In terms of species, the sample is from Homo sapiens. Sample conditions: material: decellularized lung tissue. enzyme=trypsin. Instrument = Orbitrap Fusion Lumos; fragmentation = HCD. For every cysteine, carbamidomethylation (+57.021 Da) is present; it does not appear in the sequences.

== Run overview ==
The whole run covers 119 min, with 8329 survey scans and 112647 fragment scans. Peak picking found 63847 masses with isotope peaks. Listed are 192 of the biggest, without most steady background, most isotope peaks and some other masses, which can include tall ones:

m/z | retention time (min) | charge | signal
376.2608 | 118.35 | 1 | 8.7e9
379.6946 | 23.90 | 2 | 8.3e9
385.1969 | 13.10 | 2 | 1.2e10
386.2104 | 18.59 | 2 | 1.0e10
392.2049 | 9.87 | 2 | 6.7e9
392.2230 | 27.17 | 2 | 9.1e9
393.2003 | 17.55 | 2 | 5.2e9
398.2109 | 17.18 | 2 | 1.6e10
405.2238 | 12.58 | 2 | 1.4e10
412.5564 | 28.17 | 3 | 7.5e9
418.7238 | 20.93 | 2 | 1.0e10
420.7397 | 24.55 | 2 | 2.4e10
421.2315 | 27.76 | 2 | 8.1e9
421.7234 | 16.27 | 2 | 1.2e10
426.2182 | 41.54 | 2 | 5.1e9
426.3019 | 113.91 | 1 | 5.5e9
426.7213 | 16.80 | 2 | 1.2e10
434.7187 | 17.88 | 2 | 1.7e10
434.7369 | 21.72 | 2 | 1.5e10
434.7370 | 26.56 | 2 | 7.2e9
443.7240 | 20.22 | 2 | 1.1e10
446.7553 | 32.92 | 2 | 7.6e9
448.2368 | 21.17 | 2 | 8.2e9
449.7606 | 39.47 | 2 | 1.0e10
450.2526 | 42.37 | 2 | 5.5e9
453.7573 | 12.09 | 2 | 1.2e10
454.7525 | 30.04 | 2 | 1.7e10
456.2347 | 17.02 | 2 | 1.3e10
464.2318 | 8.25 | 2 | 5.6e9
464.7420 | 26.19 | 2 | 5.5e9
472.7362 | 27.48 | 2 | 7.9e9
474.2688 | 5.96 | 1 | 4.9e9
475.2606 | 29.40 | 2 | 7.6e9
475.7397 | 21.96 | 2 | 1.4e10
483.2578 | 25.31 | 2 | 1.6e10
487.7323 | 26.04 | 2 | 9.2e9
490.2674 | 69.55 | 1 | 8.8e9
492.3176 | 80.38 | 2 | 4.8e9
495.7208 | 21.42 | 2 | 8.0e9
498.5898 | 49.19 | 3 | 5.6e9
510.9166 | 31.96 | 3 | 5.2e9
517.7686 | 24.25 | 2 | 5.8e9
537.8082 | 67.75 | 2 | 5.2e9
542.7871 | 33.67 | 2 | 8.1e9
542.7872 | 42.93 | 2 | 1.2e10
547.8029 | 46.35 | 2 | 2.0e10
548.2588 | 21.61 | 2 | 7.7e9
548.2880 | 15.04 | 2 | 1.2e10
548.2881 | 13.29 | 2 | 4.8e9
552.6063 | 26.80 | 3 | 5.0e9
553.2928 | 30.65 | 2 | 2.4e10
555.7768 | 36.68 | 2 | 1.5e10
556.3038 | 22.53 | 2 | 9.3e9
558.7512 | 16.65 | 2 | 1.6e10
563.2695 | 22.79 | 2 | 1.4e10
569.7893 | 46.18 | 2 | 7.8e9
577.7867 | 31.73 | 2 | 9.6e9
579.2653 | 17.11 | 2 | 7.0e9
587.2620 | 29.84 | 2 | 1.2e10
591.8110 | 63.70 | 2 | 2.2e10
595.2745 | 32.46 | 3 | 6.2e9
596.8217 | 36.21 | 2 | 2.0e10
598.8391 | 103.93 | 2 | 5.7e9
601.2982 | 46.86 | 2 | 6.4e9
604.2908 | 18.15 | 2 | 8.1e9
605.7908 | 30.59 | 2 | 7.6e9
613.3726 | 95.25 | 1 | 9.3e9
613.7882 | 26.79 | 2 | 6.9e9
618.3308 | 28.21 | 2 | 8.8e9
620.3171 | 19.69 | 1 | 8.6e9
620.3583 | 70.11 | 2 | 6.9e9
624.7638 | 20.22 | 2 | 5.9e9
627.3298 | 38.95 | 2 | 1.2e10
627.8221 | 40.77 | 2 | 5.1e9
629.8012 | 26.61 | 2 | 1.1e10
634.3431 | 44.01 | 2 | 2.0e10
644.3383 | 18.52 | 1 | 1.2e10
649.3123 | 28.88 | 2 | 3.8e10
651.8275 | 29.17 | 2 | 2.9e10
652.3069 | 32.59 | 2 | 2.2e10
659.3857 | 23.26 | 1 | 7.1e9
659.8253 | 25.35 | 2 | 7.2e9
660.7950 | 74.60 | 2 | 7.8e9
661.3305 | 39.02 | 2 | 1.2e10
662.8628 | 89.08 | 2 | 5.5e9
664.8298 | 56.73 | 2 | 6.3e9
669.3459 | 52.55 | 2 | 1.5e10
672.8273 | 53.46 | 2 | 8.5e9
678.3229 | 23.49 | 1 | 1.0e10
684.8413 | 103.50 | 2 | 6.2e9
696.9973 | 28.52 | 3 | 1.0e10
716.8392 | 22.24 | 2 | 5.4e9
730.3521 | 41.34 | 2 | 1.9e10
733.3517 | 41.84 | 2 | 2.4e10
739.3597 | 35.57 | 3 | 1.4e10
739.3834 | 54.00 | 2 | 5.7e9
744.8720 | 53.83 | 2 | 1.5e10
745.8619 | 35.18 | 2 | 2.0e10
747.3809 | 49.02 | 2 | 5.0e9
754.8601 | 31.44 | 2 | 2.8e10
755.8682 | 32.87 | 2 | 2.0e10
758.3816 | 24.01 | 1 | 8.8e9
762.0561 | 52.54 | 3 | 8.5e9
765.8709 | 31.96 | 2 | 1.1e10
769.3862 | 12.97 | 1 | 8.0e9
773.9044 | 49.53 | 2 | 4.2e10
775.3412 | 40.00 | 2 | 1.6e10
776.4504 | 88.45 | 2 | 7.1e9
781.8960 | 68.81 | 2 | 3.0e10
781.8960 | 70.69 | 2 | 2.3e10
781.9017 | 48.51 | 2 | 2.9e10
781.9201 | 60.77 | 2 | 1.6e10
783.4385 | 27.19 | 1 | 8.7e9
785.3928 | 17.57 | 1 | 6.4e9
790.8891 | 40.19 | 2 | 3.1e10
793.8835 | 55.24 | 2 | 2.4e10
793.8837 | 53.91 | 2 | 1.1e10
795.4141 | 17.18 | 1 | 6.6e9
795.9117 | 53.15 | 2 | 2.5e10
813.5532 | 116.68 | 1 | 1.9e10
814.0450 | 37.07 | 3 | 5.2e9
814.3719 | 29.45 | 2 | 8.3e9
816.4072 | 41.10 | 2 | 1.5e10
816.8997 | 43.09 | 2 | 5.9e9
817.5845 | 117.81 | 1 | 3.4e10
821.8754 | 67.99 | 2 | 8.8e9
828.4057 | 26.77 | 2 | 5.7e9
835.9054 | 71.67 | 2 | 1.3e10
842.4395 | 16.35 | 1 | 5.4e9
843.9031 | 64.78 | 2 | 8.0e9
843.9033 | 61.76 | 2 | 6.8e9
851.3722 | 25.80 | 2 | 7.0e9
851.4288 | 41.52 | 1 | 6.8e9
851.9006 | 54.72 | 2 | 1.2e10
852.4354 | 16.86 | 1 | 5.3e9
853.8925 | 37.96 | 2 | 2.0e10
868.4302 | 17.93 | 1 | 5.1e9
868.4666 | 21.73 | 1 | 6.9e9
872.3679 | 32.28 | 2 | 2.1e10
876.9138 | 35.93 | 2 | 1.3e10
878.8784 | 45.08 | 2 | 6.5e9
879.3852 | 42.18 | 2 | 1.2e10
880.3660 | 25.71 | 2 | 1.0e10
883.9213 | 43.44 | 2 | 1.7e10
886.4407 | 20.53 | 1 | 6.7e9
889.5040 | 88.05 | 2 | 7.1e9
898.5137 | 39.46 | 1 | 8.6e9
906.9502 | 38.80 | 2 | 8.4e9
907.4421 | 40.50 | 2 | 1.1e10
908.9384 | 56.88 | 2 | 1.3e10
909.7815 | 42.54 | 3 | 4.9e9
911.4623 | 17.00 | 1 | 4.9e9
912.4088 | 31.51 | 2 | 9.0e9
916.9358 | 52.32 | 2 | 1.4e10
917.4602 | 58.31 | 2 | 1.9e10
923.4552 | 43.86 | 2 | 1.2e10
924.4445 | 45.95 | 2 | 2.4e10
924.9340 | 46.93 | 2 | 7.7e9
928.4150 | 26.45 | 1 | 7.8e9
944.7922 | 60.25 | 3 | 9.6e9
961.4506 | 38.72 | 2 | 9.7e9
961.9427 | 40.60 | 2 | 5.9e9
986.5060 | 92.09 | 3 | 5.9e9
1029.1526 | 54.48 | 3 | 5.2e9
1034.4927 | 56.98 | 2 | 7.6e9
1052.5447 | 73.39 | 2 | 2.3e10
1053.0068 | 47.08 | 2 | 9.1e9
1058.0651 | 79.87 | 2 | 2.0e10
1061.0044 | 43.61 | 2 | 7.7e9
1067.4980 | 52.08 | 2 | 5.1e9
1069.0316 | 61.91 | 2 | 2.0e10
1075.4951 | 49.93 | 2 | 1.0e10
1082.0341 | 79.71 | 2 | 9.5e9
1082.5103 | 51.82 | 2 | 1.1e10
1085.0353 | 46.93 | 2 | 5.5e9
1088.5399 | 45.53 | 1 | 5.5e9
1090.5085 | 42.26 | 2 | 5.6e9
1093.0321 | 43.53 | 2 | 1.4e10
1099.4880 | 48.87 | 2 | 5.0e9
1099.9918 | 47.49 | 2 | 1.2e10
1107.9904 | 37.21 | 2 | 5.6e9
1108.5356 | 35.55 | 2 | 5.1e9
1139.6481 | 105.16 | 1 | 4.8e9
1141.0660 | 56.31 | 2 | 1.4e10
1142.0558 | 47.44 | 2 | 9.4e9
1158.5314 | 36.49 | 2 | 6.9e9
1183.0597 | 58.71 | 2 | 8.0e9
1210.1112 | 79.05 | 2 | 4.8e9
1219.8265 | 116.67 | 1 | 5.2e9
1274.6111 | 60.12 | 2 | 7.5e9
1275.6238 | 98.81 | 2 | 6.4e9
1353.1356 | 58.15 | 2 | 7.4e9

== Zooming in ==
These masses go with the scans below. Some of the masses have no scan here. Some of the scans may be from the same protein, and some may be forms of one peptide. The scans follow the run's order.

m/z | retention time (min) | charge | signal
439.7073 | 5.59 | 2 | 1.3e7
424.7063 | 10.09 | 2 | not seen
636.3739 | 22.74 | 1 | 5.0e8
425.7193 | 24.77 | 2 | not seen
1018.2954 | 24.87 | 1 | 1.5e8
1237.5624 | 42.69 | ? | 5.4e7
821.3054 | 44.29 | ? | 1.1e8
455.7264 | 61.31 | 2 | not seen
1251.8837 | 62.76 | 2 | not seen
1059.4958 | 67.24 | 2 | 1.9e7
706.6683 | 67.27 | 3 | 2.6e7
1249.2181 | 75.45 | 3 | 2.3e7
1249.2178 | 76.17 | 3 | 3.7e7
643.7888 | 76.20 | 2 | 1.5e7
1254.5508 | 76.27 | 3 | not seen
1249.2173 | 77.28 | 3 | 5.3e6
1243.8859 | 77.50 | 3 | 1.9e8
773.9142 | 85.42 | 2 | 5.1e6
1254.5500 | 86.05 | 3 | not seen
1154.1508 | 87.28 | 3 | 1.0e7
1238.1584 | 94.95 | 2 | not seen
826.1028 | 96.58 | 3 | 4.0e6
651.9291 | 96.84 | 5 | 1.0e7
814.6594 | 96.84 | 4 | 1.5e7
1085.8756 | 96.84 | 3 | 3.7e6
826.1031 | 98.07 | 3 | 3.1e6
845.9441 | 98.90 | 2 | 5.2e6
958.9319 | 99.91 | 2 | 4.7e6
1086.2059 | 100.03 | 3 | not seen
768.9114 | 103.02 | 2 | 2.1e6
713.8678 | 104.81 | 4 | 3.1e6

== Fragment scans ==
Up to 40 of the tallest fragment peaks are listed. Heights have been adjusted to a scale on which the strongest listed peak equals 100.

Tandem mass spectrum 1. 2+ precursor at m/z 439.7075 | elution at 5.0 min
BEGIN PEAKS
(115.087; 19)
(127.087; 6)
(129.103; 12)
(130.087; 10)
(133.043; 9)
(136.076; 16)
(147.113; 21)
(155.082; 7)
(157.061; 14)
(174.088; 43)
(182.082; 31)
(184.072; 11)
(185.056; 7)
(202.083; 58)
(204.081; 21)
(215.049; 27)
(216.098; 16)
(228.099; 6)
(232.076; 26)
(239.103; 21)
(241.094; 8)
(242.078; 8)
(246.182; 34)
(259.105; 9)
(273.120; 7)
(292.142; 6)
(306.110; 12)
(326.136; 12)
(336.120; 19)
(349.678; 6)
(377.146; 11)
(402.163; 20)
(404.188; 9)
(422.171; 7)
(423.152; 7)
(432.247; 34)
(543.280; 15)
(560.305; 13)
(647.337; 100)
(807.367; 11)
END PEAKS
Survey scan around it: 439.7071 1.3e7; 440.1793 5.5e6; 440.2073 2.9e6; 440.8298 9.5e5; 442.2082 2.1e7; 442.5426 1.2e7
Fragment matches: y1 +K 147.11, y2 +V 246.18, y4 +GE 432.25, y5 +Q 560.31, y6 +S 647.34, y7 +C 807.37, y7^2 404.19, b2 +AC 232.08, y1-H2O 129.10, y1-NH3 130.09, y5-NH3 543.28, a2 204.08, internal SQ 216.10, internal SQG 273.12, internal SQGE 402.16, imm(C(cam)) 133.04
Shortlist:
- ACSQGEVK, 0.99
Source protein: Protein Wnt-2 (WNT2, P09544)

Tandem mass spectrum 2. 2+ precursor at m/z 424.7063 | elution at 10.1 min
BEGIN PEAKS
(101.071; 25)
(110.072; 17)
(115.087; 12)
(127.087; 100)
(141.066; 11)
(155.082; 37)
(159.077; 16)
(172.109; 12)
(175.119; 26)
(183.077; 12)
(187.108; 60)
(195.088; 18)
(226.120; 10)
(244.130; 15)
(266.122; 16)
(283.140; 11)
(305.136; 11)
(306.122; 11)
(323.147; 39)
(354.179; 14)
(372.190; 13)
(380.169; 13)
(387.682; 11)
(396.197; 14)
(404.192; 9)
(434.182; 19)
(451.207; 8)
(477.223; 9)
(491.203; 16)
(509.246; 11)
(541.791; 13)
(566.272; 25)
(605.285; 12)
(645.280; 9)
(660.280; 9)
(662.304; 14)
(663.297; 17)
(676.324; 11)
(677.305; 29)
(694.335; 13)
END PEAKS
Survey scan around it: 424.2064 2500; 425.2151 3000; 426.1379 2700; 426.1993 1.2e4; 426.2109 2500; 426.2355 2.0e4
Fragment matches: y2 +PA 187.11, y3 +G 244.13, y4 +Q 372.19, y5 +H 509.25, y6 +G 566.27, y7 +Q 694.34, y8^2 +P 396.20, b2 +GP 155.08, b3 +Q 283.14, b5 +GH 477.22, b6 +Q 605.29, b7 +G 662.30, y3-H2O 226.12, y4-H2O 354.18, y7-NH3 677.31, y8-NH3^2 387.68, b7-NH3 645.28, a2 127.09, internal GH 195.09, internal QGH 323.15, internal GHQG 380.17, internal QGHQ 451.21, imm(Q) 101.07, imm(H) 110.07
Shortlist:
- GPQGHQGPA, 0.99
Source protein: Collagen alpha-2(I) chain (COL1A2, P08123)

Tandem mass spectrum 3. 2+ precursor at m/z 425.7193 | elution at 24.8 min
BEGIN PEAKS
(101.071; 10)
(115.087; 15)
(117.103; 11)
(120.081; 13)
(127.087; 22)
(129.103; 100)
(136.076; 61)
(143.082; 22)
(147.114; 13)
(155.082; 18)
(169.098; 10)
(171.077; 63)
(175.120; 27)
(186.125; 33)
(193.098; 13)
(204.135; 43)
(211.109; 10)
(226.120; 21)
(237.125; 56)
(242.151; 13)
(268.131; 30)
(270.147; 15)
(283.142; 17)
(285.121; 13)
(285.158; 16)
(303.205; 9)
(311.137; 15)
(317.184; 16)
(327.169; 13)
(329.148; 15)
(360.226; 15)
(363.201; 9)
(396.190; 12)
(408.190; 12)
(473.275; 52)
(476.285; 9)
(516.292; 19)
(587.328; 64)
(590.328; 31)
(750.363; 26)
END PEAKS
Fragment matches: y1 +R 175.12, y3 +TS 363.20, y4 +L 476.29, y5 +N 590.33, y6 +C 750.36
Shortlist:
- VCNLTSR isolated at M+1, 0.85
- another sequence or form, 0.15
Source protein: Protein Wnt-2 (WNT2, P09544)

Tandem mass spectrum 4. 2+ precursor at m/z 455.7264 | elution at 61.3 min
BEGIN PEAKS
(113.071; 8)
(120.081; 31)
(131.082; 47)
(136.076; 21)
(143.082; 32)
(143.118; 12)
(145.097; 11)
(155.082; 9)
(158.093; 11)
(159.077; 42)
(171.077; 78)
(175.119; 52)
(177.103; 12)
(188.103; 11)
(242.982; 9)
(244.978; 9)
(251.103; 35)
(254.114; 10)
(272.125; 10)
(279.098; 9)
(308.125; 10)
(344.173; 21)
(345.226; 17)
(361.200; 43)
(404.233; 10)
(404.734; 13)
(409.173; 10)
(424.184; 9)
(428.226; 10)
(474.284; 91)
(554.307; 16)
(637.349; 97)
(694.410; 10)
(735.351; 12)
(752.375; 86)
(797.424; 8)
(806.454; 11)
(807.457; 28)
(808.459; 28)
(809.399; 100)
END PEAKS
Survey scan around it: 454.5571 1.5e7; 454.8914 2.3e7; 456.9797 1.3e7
Fragment matches: y1 +R 175.12, y2 +W 361.20, y3 +L 474.28, y4 +Y 637.35, y5 +D 752.38, y6 +G 809.40, b2 +TG 159.08, y1-NH3 158.09, y2-NH3 344.17, y5-NH3 735.35, a2 131.08, internal DY-CO 251.10, internal DY 279.10, imm(Y) 136.08
Shortlist:
- TGDYLWR, 0.99
Source protein: Protein Wnt-2 (WNT2, P09544)

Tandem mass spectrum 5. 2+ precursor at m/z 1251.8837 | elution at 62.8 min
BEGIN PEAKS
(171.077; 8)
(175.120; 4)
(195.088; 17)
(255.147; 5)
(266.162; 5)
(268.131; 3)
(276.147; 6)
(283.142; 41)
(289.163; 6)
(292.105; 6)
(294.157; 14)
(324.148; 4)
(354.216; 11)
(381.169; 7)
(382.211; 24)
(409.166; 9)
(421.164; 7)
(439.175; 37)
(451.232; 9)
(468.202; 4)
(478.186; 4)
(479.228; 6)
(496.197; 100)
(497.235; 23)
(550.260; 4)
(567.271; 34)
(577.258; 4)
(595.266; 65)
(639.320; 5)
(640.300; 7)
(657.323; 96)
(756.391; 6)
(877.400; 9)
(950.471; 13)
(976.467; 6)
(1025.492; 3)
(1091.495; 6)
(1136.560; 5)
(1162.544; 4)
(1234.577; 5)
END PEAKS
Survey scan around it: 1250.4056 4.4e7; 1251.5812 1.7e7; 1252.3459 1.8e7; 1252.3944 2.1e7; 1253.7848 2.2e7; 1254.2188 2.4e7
Fragment matches: none made
Shortlist: not identified

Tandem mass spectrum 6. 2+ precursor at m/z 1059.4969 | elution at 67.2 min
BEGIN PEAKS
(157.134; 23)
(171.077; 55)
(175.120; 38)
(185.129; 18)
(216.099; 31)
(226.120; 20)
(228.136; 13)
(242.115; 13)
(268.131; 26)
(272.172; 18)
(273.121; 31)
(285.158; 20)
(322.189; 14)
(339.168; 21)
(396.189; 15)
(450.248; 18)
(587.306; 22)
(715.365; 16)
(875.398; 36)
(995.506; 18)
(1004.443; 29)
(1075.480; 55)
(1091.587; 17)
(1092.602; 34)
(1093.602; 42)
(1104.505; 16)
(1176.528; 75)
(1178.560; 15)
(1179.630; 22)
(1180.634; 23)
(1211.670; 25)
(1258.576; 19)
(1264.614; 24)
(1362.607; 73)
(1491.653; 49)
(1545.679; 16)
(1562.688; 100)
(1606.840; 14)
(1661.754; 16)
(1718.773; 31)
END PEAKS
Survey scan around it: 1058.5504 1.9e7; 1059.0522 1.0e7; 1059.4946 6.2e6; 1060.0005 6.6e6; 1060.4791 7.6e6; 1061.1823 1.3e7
Fragment matches: y1 +R 175.12, y2 +F 322.19, y3 +Q 450.25, y4 +H 587.31, y5 +Q 715.37, y6 +C 875.40, y7 +E 1004.44, y8 +A 1075.48, y9 +T 1176.53, y10 +W 1362.61, y11 +E 1491.65, y12 +A 1562.69, y13 +V 1661.75, y14 +G 1718.77, b2 +AI 185.13, a2 157.13, internal SQ 216.10, internal GVA 228.14, internal SQG 273.12, internal QGV 285.16
Shortlist:
- AISQGVAEWTAECQHQFR, 0.99
Source protein: Protein Wnt-2 (WNT2, P09544)

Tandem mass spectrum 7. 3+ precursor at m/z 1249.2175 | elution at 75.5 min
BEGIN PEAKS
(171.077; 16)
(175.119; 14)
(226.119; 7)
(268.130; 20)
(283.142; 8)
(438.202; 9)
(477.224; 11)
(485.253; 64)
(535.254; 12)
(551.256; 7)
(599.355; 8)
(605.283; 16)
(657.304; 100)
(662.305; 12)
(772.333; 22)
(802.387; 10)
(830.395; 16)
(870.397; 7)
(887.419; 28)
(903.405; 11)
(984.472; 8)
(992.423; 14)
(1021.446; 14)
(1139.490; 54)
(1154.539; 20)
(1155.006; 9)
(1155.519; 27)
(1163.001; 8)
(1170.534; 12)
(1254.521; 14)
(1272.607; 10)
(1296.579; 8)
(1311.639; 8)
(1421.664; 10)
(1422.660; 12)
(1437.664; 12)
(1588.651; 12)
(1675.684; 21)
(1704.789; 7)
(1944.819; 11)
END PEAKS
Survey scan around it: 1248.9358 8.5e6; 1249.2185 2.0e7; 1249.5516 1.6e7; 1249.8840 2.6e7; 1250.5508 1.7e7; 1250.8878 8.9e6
Fragment matches: y1 +R 175.12, y3 +FY 485.25, y5 +GD 657.30, y6 +D 772.33, y8 +GY 992.42, y9 +F 1139.49, y10 +D 1254.52, y14 1588.65, y15 +S 1675.68, y18 +P(ox)GV 1944.82, y19^2 +P 1021.45, y22^2 +P(ox)P(ox)G 1163.00, b3 +GPQ 283.14, b5 +GH 477.22, b6 +Q 605.28, b7 +G 662.31, b9 +PA 830.40, b10 +G 887.42, b11 +P 984.47, b13 +P(ox)G 1154.54, b16 +PP(ox)G 1421.66, b19 +P(ox)P(ox)G 1704.79, b10-NH3 870.40, internal P(ox)G 171.08, internal PQ 226.12, internal GPP(ox) 268.13, internal P(ox)GPP(ox)G 438.20, internal PP(ox)GPP(ox)G 535.25, b16+i 1422.66
Shortlist:
- GPQGHQGPAGPP(ox)GPP(ox)GP(ox)P(ox)GPP(ox)GVSGGGYDFGYDGDFYR, 0.40
- GPQGHQGPAGPP(ox)GP(ox)P(ox)GPP(ox)GPP(ox)GVSGGGYDFGYDGDFYR, 0.30
- another sequence or form, 0.30
Same sequence; the site is what is uncertain.
Source protein: Collagen alpha-2(I) chain (COL1A2, P08123), if the peptide is right

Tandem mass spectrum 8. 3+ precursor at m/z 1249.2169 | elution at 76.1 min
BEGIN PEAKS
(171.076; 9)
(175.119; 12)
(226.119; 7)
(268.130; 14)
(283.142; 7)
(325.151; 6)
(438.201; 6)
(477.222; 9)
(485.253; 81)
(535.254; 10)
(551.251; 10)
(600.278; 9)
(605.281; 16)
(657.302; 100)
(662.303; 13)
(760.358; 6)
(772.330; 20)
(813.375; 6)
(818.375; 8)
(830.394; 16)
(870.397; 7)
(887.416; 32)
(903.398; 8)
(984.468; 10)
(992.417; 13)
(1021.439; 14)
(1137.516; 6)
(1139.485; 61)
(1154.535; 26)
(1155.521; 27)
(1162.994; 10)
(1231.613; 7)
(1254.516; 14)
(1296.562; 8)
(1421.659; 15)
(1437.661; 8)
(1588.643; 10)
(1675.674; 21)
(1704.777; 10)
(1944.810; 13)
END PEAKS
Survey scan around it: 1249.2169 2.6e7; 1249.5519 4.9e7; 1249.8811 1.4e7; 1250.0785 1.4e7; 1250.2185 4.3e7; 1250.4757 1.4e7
Against scan 2, the neutral mass is about 2897.23 Da heavier. Shared peaks include scan 2's b3, b5, b6 and b7.
Fragment matches: y1 +R 175.12, y3 +FY 485.25, y4 +D 600.28, y5 +G 657.30, y6 +D 772.33, y8 +GY 992.42, y9 +F 1139.49, y10 +D 1254.52, y14 1588.64, y15 +S 1675.67, y18 +P(ox)GV 1944.81, y19^2 +P 1021.44, y22^2 +P(ox)P(ox)G 1162.99, y25^2 +PP(ox)G 1296.56, b3 +GPQ 283.14, b5 +GH 477.22, b6 +Q 605.28, b7 +G 662.30, b9 +PA 830.39, b10 +G 887.42, b11 +P 984.47, b13 +P(ox)G 1154.54, b16 +PP(ox)G 1421.66, b19 +P(ox)P(ox)G 1704.78, b10-NH3 870.40, b13-NH3 1137.52, internal P(ox)G 171.08, internal PQ 226.12, internal GPP(ox) 268.13, internal GPP(ox)G 325.15, internal P(ox)GPP(ox)G 438.20, internal PP(ox)GPP(ox)G 535.25, internal P(ox)GPP(ox)GP(ox) 551.25
Shortlist:
- GPQGHQGPAGPP(ox)GPP(ox)GP(ox)P(ox)GPP(ox)GVSGGGYDFGYDGDFYR, 0.60
- GPQGHQGPAGPP(ox)GP(ox)P(ox)GPP(ox)GPP(ox)GVSGGGYDFGYDGDFYR, 0.05
- another sequence or form, 0.35
Same sequence; the site is what is uncertain.
Source protein: Collagen alpha-2(I) chain (COL1A2, P08123), if the peptide is right

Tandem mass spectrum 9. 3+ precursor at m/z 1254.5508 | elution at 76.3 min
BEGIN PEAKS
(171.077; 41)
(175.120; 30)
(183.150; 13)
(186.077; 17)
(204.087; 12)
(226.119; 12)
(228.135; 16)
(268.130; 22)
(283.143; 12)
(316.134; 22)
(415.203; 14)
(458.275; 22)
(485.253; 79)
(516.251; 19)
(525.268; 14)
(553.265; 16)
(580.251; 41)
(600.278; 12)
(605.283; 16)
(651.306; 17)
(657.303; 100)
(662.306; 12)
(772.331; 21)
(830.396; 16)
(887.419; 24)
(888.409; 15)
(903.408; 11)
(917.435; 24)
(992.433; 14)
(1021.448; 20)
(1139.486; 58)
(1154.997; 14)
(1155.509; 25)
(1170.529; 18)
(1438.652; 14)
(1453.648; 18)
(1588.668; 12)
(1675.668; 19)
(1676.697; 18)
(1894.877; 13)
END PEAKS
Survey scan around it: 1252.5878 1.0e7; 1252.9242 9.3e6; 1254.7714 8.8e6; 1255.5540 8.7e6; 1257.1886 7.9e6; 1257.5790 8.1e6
Fragment matches: y1 +R 175.12, y3 +FY 485.25, y4 +D 600.28, y5 +G 657.30, y6 +D 772.33, y9 +FGY 1139.49, y15 1675.67, y19^2 1021.45, y22^2 +PP(ox)G 1155.00, b3 +GPQ 283.14, b6 +GHQ 605.28, b7 +G 662.31, b9 +PA 830.40, b10 +G 887.42, b13 +P(ox)P(ox)G 1170.53, b16 +P(ox)P(ox)G 1453.65, internal GP(ox) 171.08, internal PQ 226.12, internal P(ox)GP 268.13
Shortlist:
- GPQGHQGPAGP(ox)P(ox)GP(ox)P(ox)GPP(ox)GPP(ox)GVSGGGYDFGYDGDFYR, 0.30
- another sequence or form, 0.70
Source protein: Collagen alpha-2(I) chain (COL1A2, P08123), if the peptide is right

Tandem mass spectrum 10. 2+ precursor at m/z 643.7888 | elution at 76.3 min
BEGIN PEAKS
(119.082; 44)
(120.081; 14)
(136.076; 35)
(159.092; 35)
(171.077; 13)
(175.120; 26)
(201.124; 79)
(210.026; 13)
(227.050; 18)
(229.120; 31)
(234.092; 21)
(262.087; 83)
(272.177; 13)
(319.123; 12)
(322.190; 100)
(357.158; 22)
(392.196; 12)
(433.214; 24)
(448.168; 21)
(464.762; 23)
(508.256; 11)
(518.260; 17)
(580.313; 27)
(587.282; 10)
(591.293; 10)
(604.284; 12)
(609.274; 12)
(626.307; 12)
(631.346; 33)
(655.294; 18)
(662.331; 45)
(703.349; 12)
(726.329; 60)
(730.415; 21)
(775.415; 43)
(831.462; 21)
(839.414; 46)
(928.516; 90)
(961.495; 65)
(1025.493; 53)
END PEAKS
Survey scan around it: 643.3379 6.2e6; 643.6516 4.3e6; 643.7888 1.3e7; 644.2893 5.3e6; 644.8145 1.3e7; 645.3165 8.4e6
Fragment matches: y1 +R 175.12, y2 +F 322.19, y4 +AD 508.26, y5 +M(ox) 655.29, y6 +A 726.33, y7 +L 839.41, y8 +W 1025.49, b2 +TC 262.09, b3 +W 448.17, y5-CH4SO 591.29, y6-CH4SO 662.33, y7-CH4SO 775.42, y8-CH4SO 961.50, a2 234.09, imm(F) 120.08, imm(W) 159.09
Shortlist:
- TCWLAM(ox)ADFR, 0.99
Source protein: Protein Wnt-2 (WNT2, P09544)

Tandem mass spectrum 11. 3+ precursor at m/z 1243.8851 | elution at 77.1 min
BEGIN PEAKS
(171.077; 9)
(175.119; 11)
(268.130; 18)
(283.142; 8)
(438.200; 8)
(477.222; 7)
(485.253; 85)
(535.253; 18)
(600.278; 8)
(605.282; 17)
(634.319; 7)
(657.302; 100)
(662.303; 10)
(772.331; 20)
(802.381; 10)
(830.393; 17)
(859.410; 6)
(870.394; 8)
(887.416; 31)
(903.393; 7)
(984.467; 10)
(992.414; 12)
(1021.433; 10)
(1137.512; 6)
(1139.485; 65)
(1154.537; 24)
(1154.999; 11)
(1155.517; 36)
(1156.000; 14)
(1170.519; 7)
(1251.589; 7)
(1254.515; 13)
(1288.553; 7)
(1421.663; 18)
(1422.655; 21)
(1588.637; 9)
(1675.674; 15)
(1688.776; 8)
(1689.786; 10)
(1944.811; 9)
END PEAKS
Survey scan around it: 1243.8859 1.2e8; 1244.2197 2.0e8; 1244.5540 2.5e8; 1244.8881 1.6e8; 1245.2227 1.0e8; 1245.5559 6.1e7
Compared with scan 2, this peptide measures about 2881.24 Da heavier. Recurring here: that scan's b3, b5, b6 and b7.
Fragment matches: y1 +R 175.12, y3 +FY 485.25, y4 +D 600.28, y5 +G 657.30, y6 +D 772.33, y8 +GY 992.41, y9 +F 1139.49, y10 +D 1254.52, y14 1588.64, y15 +S 1675.67, y18 +P(ox)GV 1944.81, y19^2 +P 1021.43, y22^2 +PP(ox)G 1155.00, y25^2 +PP(ox)G 1288.55, b3 +GPQ 283.14, b5 +GH 477.22, b6 +Q 605.28, b7 +G 662.30, b9 +PA 830.39, b10 +G 887.42, b11 +P 984.47, b13 +P(ox)G 1154.54, b14 +P 1251.59, b16 +P(ox)G 1421.66, b19 +PP(ox)G 1688.78, b10-NH3 870.39, b13-NH3 1137.51, internal P(ox)G 171.08, internal GPP(ox) 268.13, internal P(ox)GPP(ox)G 438.20, internal PP(ox)GPP(ox)G 535.25, b16+i 1422.66, b19+i 1689.79
Shortlist:
- GPQGHQGPAGPP(ox)GPP(ox)GPP(ox)GPP(ox)GVSGGGYDFGYDGDFYR, 0.70
- another sequence or form, 0.30
Source protein: Collagen alpha-2(I) chain (COL1A2, P08123), if the peptide is right

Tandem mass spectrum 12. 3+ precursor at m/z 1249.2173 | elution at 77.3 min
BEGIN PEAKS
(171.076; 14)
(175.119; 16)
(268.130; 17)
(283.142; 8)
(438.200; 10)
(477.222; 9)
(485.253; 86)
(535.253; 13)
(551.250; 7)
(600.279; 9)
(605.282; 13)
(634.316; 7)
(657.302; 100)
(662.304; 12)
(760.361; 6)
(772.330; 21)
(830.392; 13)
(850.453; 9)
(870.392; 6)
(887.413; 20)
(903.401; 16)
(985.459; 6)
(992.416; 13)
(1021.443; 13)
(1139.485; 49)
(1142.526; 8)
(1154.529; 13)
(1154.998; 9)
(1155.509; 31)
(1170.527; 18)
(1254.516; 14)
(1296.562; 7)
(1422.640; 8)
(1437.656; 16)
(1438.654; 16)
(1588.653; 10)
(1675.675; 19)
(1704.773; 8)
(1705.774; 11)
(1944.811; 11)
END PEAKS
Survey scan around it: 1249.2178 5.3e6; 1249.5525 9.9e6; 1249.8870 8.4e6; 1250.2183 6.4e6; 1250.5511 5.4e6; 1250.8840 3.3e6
Fragment matches: y1 +R 175.12, y3 +FY 485.25, y4 +D 600.28, y5 +G 657.30, y6 +D 772.33, y8 +GY 992.42, y9 +F 1139.49, y10 +D 1254.52, y14 1588.65, y15 +S 1675.68, y18 +P(ox)GV 1944.81, y19^2 +P 1021.44, y22^2 +PP(ox)G 1155.00, y25^2 +P(ox)P(ox)G 1296.56, b3 +GPQ 283.14, b5 +GH 477.22, b6 +Q 605.28, b7 +G 662.30, b9 +PA 830.39, b10 +G 887.41, b13 +PP(ox)G 1154.53, b16 +P(ox)P(ox)G 1437.66, b19 +PP(ox)G 1704.77, b10-NH3 870.39, internal P(ox)G 171.08, internal GPP(ox) 268.13, internal P(ox)GPP(ox)G 438.20, internal P(ox)GPP(ox)GP 535.25, internal PP(ox)GP(ox)P(ox)G 551.25, b16+i 1438.65, b19+i 1705.77
Shortlist:
- GPQGHQGPAGPP(ox)GP(ox)P(ox)GPP(ox)GPP(ox)GVSGGGYDFGYDGDFYR, 0.50
- GPQGHQGPAGP(ox)P(ox)GPP(ox)GPP(ox)GPP(ox)GVSGGGYDFGYDGDFYR, 0.20
- another sequence or form, 0.30
Same sequence; the site is what is uncertain.
Source protein: Collagen alpha-2(I) chain (COL1A2, P08123), if the peptide is right

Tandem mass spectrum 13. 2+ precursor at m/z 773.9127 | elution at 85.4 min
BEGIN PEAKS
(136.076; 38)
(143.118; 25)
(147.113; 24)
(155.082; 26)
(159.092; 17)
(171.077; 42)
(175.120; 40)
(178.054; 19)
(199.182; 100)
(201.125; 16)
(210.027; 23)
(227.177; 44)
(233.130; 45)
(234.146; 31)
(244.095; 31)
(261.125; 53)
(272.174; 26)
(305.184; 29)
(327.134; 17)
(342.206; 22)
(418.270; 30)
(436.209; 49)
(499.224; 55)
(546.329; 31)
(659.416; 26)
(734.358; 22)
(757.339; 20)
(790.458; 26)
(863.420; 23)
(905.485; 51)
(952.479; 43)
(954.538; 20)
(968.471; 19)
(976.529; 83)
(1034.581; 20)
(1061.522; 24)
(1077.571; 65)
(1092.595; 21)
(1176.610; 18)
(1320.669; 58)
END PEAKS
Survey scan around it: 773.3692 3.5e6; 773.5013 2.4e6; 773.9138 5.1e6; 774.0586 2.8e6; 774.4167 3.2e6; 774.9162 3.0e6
Fragment matches: y1 +K 147.11, y2 +S 234.15, y3 +A 305.18, y4 +L 418.27, y5 +Q 546.33, y6 +L 659.42, y7 +M 790.46, y8 +D 905.49, y9 +A 976.53, y10 +T 1077.57, y12 +N(deam)Q 1320.67, b2 +IL 227.18, b3 +N(deam) 342.21, a2 199.18, internal N(deam)Q 244.10
Shortlist:
- ILN(deam)QTADMLQLASK, 0.99
Source protein: Angiopoietin-related protein 2 (ANGPTL2, Q9UKU9)

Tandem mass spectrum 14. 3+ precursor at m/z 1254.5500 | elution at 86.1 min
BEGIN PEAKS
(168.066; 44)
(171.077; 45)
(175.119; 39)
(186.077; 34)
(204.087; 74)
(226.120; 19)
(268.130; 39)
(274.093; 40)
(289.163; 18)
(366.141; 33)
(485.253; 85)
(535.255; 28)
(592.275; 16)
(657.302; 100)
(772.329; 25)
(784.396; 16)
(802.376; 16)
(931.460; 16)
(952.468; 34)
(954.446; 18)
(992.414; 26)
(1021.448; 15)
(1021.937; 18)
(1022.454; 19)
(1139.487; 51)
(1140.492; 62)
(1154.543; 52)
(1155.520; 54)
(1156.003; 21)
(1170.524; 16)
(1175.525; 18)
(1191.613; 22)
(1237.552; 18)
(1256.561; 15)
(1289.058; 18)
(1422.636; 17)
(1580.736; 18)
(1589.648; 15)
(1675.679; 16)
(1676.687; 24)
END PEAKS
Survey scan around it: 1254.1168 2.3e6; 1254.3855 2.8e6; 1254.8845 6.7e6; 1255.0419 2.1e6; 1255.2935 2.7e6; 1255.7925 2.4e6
Fragment matches: none made
Shortlist: none found

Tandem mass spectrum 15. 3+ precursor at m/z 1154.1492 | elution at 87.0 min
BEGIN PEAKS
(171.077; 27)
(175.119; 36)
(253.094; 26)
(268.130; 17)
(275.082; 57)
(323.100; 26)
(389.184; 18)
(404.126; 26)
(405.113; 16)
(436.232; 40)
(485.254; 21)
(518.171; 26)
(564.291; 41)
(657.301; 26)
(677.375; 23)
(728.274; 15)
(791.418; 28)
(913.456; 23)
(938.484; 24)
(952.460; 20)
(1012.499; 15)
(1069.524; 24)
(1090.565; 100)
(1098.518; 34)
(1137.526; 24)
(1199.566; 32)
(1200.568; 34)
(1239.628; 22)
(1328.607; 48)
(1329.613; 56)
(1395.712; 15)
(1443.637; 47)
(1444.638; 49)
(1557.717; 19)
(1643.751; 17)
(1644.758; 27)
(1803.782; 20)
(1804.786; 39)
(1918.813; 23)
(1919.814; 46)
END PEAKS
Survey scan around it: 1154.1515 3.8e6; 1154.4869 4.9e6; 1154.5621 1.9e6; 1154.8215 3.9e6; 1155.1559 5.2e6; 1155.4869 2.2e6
Fragment matches: y1 +R 175.12, y4 +GGF 436.23, y5 +Q 564.29, y6 +I 677.38, y7 +N 791.42, y8 +F 938.48, y9 +C 1098.52, y10 +T 1199.57, y11 +E 1328.61, y12 +N(deam) 1443.64, y14 +SI 1643.75, y15 +C 1803.78, y16 +N(deam) 1918.81, b2 +NC 275.08, b4 +QD 518.17, b6-H2O 728.27, internal HN(deam) 253.09, internal CQD 404.13, y10+i 1200.57, y11+i 1329.61, y12+i 1444.64, y14+i 1644.76, y15+i 1804.79, y16+i 1919.81
Shortlist:
- NCQDIDECVTGIHN(deam)CSIN(deam)ETCFNIQGGFR, 0.95
Source protein: Fibulin-1 (FBLN1, P23142)

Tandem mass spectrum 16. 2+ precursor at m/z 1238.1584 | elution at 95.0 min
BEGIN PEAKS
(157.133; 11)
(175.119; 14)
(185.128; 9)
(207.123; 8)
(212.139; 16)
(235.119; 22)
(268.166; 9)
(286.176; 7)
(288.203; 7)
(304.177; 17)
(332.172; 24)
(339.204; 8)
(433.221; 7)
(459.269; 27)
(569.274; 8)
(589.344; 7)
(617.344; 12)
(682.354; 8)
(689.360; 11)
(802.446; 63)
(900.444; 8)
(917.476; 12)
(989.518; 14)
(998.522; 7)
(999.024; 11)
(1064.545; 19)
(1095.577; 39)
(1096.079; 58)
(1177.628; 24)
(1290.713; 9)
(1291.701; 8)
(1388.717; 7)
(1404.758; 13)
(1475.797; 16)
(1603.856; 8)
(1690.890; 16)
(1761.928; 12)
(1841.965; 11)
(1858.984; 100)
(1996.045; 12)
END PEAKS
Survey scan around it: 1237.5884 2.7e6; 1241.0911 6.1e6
Fragment matches: y1 +R 175.12, y2 +L 288.20, y4 +GN 459.27, y6 +TE 689.36, y7 +I 802.45, y8 +D 917.48, y9 +F 1064.55, y10 +I 1177.63, y11 +I 1290.71, y12 +N 1404.76, y13 +A 1475.80, y14 +Q 1603.86, y15 +S 1690.89, y16 +A 1761.93, y17 +P 1858.98, y18 +H 1996.05, y18^2 998.52, y20^2 +PP 1095.58, b2 +AI 185.13, b3 +T 286.18, b6 +PPH 617.34, y8-NH3 900.44, y17-NH3 1841.97, y18-H2O^2 989.52, b3-H2O 268.17, a2 157.13, internal PH-CO 207.12, internal PH 235.12, internal PPH 332.17, internal TPPH 433.22, internal PASQAN 569.27, y18^2+i 999.02, y20^2+i 1096.08
Shortlist:
- AITPPHPASQANIIFDITEGNLR, 0.99
Source protein: Fibulin-1 (FBLN1, P23142)

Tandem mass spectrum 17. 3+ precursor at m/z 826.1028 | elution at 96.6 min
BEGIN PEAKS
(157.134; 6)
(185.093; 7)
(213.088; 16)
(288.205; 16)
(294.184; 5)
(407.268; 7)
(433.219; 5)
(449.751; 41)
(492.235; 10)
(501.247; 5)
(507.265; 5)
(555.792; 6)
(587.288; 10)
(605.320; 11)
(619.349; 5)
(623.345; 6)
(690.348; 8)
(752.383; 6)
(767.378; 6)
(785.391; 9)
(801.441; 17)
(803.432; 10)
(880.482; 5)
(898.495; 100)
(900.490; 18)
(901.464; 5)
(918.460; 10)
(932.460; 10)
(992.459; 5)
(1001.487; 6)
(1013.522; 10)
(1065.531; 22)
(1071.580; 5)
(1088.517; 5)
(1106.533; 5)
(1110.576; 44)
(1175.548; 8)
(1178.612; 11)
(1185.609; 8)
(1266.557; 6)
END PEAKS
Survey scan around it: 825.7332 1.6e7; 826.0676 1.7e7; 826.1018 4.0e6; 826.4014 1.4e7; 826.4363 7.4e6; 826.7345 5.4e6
Relative to scan 16, this peptide measures about 0.98 Da heavier. Shared peaks include scan 16's y2. Moved by the same mass: that scan's y6 to 690.35, y7 to 803.43, y8 to 918.46, y9 to 1065.53, y10 to 1178.61.
Fragment matches: y2 +LR 288.21, y6 690.35, y7 +I 803.43, y8 +D 918.46, y9 +F 1065.53, y10 +I 1178.61, b12 1185.61, a2 157.13
Shortlist:
- AITPPHPASQANIIFDITEGN(deam)LR, 0.90
Source protein: Fibulin-1 (FBLN1, P23142)

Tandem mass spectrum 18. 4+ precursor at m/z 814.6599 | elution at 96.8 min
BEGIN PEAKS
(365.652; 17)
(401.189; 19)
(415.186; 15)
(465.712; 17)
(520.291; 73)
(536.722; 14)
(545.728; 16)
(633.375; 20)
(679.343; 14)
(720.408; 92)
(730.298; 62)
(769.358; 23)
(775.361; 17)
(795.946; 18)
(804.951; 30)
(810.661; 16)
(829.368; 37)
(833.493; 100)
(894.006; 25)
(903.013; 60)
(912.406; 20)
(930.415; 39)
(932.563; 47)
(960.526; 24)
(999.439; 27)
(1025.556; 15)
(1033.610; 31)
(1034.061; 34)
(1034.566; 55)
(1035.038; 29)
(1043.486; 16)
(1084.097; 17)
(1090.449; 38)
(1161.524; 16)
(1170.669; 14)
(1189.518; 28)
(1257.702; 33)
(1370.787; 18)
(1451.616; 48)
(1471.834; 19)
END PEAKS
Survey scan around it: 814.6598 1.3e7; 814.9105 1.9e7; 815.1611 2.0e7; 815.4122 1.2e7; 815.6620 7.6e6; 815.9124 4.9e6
Fragment matches: y4 520.29, y5 +L 633.38, y6 +S 720.41, y7 +I 833.49, y8 +V 932.56, y9 +T 1033.61, y10 +H 1170.67, y11 +S 1257.70, y12 +I 1370.79, y13 +T 1471.83, y14^2 +H 804.95, y16^2 +PV 903.01, y17^2 +D 960.53, y18^2 +F 1034.06, b6 730.30, b6^2 365.65, b7 +V 829.37, b7^2 415.19, b8 +T 930.42, b8^2 465.71, b9 +C 1090.45, b9^2 545.73, b10 +V 1189.52, b12 +FD 1451.62, b18^2 1043.49, b20^3 +HT 775.36, y14-H2O^2 795.95, y16-H2O^2 894.01, y18-NH3^2 1025.56, b8-H2O 912.41, b9-H2O^2 536.72, a10 1161.52, y18^2+i 1034.57
Shortlist:
- SCRPNDVTCVFDPVHTISHTVISLPTFR, 0.99
Source protein: Fibulin-1 (FBLN1, P23142)

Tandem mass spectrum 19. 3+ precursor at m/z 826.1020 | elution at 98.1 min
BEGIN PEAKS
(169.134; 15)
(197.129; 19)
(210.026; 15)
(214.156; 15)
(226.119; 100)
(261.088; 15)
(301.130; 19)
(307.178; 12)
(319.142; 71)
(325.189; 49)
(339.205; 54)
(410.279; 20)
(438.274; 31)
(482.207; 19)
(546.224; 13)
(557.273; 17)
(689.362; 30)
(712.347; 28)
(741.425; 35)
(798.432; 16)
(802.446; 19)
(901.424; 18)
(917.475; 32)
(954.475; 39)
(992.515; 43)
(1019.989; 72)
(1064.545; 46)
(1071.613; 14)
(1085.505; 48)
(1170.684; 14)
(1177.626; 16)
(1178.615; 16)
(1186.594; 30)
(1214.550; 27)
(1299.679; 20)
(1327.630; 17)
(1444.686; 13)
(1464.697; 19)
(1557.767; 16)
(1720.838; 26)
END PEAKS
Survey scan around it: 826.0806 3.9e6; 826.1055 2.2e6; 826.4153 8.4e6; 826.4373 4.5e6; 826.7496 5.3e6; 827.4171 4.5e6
Against scan 16, the neutral mass is about 0.98 Da heavier. The peaks in common include that scan's y6, y7, y8, y9 and y10.
Fragment matches: y6 689.36, y7 +I 802.45, y8 +D 917.48, y9 +F 1064.55, y10 +I 1177.63, b12 1186.59, b13 +I 1299.68
Shortlist:
- AITPPHPASQAN(deam)IIFDITEGNLR, 0.70
- AITPPHPASQ(deam)ANIIFDITEGNLR, 0.15
- another sequence or form, 0.15
Same sequence; the site is what is uncertain.
Source protein: Fibulin-1 (FBLN1, P23142)

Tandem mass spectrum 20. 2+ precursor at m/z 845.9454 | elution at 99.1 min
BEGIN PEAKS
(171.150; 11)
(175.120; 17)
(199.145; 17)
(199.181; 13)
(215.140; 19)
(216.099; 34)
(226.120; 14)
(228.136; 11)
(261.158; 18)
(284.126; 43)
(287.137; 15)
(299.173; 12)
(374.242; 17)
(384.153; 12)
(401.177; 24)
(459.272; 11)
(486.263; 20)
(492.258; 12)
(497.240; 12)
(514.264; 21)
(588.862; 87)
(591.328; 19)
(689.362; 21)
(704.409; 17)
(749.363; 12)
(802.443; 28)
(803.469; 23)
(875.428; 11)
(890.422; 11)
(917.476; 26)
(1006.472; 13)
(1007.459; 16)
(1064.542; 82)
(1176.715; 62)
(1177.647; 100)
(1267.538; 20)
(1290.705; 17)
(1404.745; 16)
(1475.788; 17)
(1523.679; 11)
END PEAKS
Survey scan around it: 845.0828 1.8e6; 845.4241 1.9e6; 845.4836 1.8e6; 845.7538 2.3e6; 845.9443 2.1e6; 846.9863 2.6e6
Against scan 16, the neutral mass is about 784.43 Da lighter. The peaks in common include that scan's y4, y6, y7, y8, y9, y11, y12 and y13.
Fragment matches: y1 +R 175.12, y4 +GNL 459.27, y6 +TE 689.36, y7 +I 802.44, y8 +D 917.48, y9 +F 1064.54, y11 +II 1290.71, y12 +N 1404.75, y13 +A 1475.79, b2 +SQ 216.10, b3 +A 287.14, b4 +N 401.18, b5 +I 514.26, b4-NH3 384.15, b5-NH3 497.24, internal ANI 299.17, internal IIF 374.24
Shortlist:
- SQANIIFDITEGNLR, 0.99
Source protein: Fibulin-1 (FBLN1, P23142)

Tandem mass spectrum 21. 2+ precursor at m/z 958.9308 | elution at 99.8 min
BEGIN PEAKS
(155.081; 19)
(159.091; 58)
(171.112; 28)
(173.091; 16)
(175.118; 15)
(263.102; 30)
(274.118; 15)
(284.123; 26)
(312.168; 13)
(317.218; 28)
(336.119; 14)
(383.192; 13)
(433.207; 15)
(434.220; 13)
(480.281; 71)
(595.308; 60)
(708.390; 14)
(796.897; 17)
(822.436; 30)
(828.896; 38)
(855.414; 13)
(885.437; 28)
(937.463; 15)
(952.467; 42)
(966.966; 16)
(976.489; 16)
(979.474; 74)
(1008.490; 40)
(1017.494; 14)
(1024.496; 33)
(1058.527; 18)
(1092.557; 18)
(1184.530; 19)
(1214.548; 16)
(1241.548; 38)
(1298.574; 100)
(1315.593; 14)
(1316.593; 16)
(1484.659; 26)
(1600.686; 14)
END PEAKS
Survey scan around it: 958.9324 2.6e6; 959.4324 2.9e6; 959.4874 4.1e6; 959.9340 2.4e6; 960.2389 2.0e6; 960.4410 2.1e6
Fragment matches: y3 +GIK 317.22, y4 +Y 480.28, y5 +D 595.31, y6 +I 708.39, y7 +N 822.44, y8 +D 937.46, y9 +S 1024.50, y10 +C 1184.53, y11 +G 1241.55, y12 +G 1298.57, y13 +W 1484.66, b2 +GI 171.11, b4 +FD 433.21, internal FD 263.10, internal DYG 336.12, imm(W) 159.09
Shortlist:
- GIFDWGGCSDNIDYGIK, 0.99
Source protein: Protein Wnt-2 (WNT2, P09544)

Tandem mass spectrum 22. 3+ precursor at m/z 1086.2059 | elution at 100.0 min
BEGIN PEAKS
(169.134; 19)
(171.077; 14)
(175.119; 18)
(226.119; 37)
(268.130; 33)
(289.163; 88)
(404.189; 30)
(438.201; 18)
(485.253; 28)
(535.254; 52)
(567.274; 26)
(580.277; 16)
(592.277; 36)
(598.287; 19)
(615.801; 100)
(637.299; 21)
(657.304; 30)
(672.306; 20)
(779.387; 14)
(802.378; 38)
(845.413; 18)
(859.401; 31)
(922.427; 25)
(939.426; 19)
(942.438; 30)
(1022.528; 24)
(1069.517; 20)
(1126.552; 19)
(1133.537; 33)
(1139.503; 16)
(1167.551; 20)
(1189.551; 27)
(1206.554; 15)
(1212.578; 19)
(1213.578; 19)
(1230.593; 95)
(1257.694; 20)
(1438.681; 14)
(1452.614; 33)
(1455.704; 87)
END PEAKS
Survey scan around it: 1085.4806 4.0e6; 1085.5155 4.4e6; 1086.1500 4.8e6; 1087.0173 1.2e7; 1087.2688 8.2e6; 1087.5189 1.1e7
Fragment matches: none made
Shortlist: unassigned

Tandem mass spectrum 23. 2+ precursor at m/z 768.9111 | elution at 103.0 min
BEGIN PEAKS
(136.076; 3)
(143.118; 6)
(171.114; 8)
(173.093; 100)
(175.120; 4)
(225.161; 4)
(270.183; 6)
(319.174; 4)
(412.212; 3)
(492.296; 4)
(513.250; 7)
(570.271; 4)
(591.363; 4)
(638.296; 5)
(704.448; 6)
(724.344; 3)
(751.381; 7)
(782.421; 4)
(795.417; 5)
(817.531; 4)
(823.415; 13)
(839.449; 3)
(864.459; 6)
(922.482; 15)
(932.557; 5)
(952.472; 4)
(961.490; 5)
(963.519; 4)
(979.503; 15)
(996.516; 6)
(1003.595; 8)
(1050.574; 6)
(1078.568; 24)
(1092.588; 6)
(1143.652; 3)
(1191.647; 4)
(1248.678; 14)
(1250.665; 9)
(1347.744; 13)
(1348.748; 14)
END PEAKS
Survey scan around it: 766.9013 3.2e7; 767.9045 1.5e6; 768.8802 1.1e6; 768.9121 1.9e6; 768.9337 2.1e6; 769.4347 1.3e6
Fragment matches: y1 +R 175.12, y4 +VFA 492.30, y5 +V 591.36, y6 +L 704.45, y7 +I 817.53, y8 +D 932.56, y9 +A 1003.60, y11-CH4SO 1143.65
Shortlist:
- IN(deam)TGM(ox)ADILVVFAR, 0.90
Source protein: Macrophage metalloelastase (MMP12, P39900)

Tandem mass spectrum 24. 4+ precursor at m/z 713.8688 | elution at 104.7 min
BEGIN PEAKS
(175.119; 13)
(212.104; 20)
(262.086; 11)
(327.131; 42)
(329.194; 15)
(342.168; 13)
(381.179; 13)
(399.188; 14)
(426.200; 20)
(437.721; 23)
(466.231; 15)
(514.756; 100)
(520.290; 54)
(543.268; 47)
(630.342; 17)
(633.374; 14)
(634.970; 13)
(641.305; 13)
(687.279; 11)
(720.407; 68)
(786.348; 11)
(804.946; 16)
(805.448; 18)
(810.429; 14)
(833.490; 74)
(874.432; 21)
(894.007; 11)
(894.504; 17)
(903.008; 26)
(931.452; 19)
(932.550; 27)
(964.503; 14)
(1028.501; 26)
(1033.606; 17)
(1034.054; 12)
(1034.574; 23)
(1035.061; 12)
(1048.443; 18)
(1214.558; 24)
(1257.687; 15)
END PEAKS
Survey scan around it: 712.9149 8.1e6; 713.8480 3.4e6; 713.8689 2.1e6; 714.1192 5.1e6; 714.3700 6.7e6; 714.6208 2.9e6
Against scan 18, this peptide measures about 403.16 Da lighter. The peaks in common include scan 18's y6, y7, y8, y9, y11, y14^2, y16^2 and y18^2. Shifted by that mass: that scan's b6 to 327.13 (b3 here), b7 to 426.20 (b4 here), b9 to 687.28 (b6 here), b10 to 786.35 (b7 here), b12 to 1048.44 (b9 here).
Fragment matches: y1 +R 175.12, y4 +PTF 520.29, y5 +L 633.37, y6 +S 720.41, y7 +I 833.49, y8 +V 932.55, y9 +T 1033.61, y11 +SH 1257.69, y14^2 +HTI 804.95, y16^2 +PV 903.01, y18^2 +FD 1034.05, b2 +PN 212.10, b3 +D 327.13, b4 +V 426.20, b6 +TC 687.28, b7 +V 786.35, b9 +FD 1048.44, y16-H2O^2 894.01, y16-NH3^2 894.50, internal TC 262.09, y14^2+i 805.45
Shortlist:
- PNDVTCVFDPVHTISHTVISLPTFR, 0.99
Source protein: Fibulin-1 (FBLN1, P23142)

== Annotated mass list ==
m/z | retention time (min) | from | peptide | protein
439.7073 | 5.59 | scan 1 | ACSQGEVK | WNT2
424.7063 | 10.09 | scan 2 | GPQGHQGPA | COL1A2
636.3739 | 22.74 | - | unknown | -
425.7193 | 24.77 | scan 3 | VCNLTSR isolated at M+1 | WNT2
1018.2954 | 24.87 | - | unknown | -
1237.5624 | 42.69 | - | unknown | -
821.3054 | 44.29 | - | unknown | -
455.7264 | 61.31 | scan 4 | TGDYLWR | WNT2
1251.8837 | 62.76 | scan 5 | unknown | -
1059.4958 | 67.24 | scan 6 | AISQGVAEWTAECQHQFR | WNT2
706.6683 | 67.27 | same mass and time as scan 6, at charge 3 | AISQGVAEWTAECQHQFR | WNT2
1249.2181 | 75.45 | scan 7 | GPQGHQGPAGPP(ox)GPP(ox)GP(ox)P(ox)GPP(ox)GVSGGGYDFGYDGDFYR (only a guess) | COL1A2, if the peptide is right
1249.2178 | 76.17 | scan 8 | GPQGHQGPAGPP(ox)GPP(ox)GP(ox)P(ox)GPP(ox)GVSGGGYDFGYDGDFYR (uncertain) | COL1A2, if the peptide is right
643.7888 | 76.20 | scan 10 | TCWLAM(ox)ADFR | WNT2
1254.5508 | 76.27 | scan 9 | GPQGHQGPAGP(ox)P(ox)GP(ox)P(ox)GPP(ox)GPP(ox)GVSGGGYDFGYDGDFYR (only a guess) | COL1A2, if the peptide is right
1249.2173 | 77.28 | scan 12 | GPQGHQGPAGPP(ox)GP(ox)P(ox)GPP(ox)GPP(ox)GVSGGGYDFGYDGDFYR (only a guess) | COL1A2, if the peptide is right
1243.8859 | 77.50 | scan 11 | GPQGHQGPAGPP(ox)GPP(ox)GPP(ox)GPP(ox)GVSGGGYDFGYDGDFYR (uncertain) | COL1A2, if the peptide is right
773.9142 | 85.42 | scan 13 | ILN(deam)QTADMLQLASK | ANGPTL2
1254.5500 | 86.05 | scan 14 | unknown | -
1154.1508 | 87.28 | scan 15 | NCQDIDECVTGIHN(deam)CSIN(deam)ETCFNIQGGFR | FBLN1
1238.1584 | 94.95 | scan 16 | AITPPHPASQANIIFDITEGNLR | FBLN1
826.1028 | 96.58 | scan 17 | AITPPHPASQANIIFDITEGN(deam)LR | FBLN1
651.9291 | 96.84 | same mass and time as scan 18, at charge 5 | SCRPNDVTCVFDPVHTISHTVISLPTFR | FBLN1
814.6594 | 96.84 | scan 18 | SCRPNDVTCVFDPVHTISHTVISLPTFR | FBLN1
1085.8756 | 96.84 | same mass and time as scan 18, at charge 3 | SCRPNDVTCVFDPVHTISHTVISLPTFR | FBLN1
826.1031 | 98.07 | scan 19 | AITPPHPASQAN(deam)IIFDITEGNLR (site uncertain) | FBLN1
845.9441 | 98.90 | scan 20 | SQANIIFDITEGNLR | FBLN1
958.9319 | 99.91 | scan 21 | GIFDWGGCSDNIDYGIK | WNT2
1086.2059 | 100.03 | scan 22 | unknown | -
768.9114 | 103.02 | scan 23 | IN(deam)TGM(ox)ADILVVFAR | MMP12
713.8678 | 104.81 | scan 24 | PNDVTCVFDPVHTISHTVISLPTFR | FBLN1

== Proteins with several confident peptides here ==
- Scans 1, 3, 4, 6, 10 and 21: 6 peptides of Protein Wnt-2 (WNT2, P09544). These scans cover residues 64-81, 126-133, 150-166, 219-228, 230-236 and 293-299 of its 360 residues.
- Scans 15, 16, 17, 18, 19, 20 and 24: 5 peptides of Fibulin-1 (FBLN1, P23142). These scans cover residues 522-550, 580-607 and 620-642 of its 703 residues.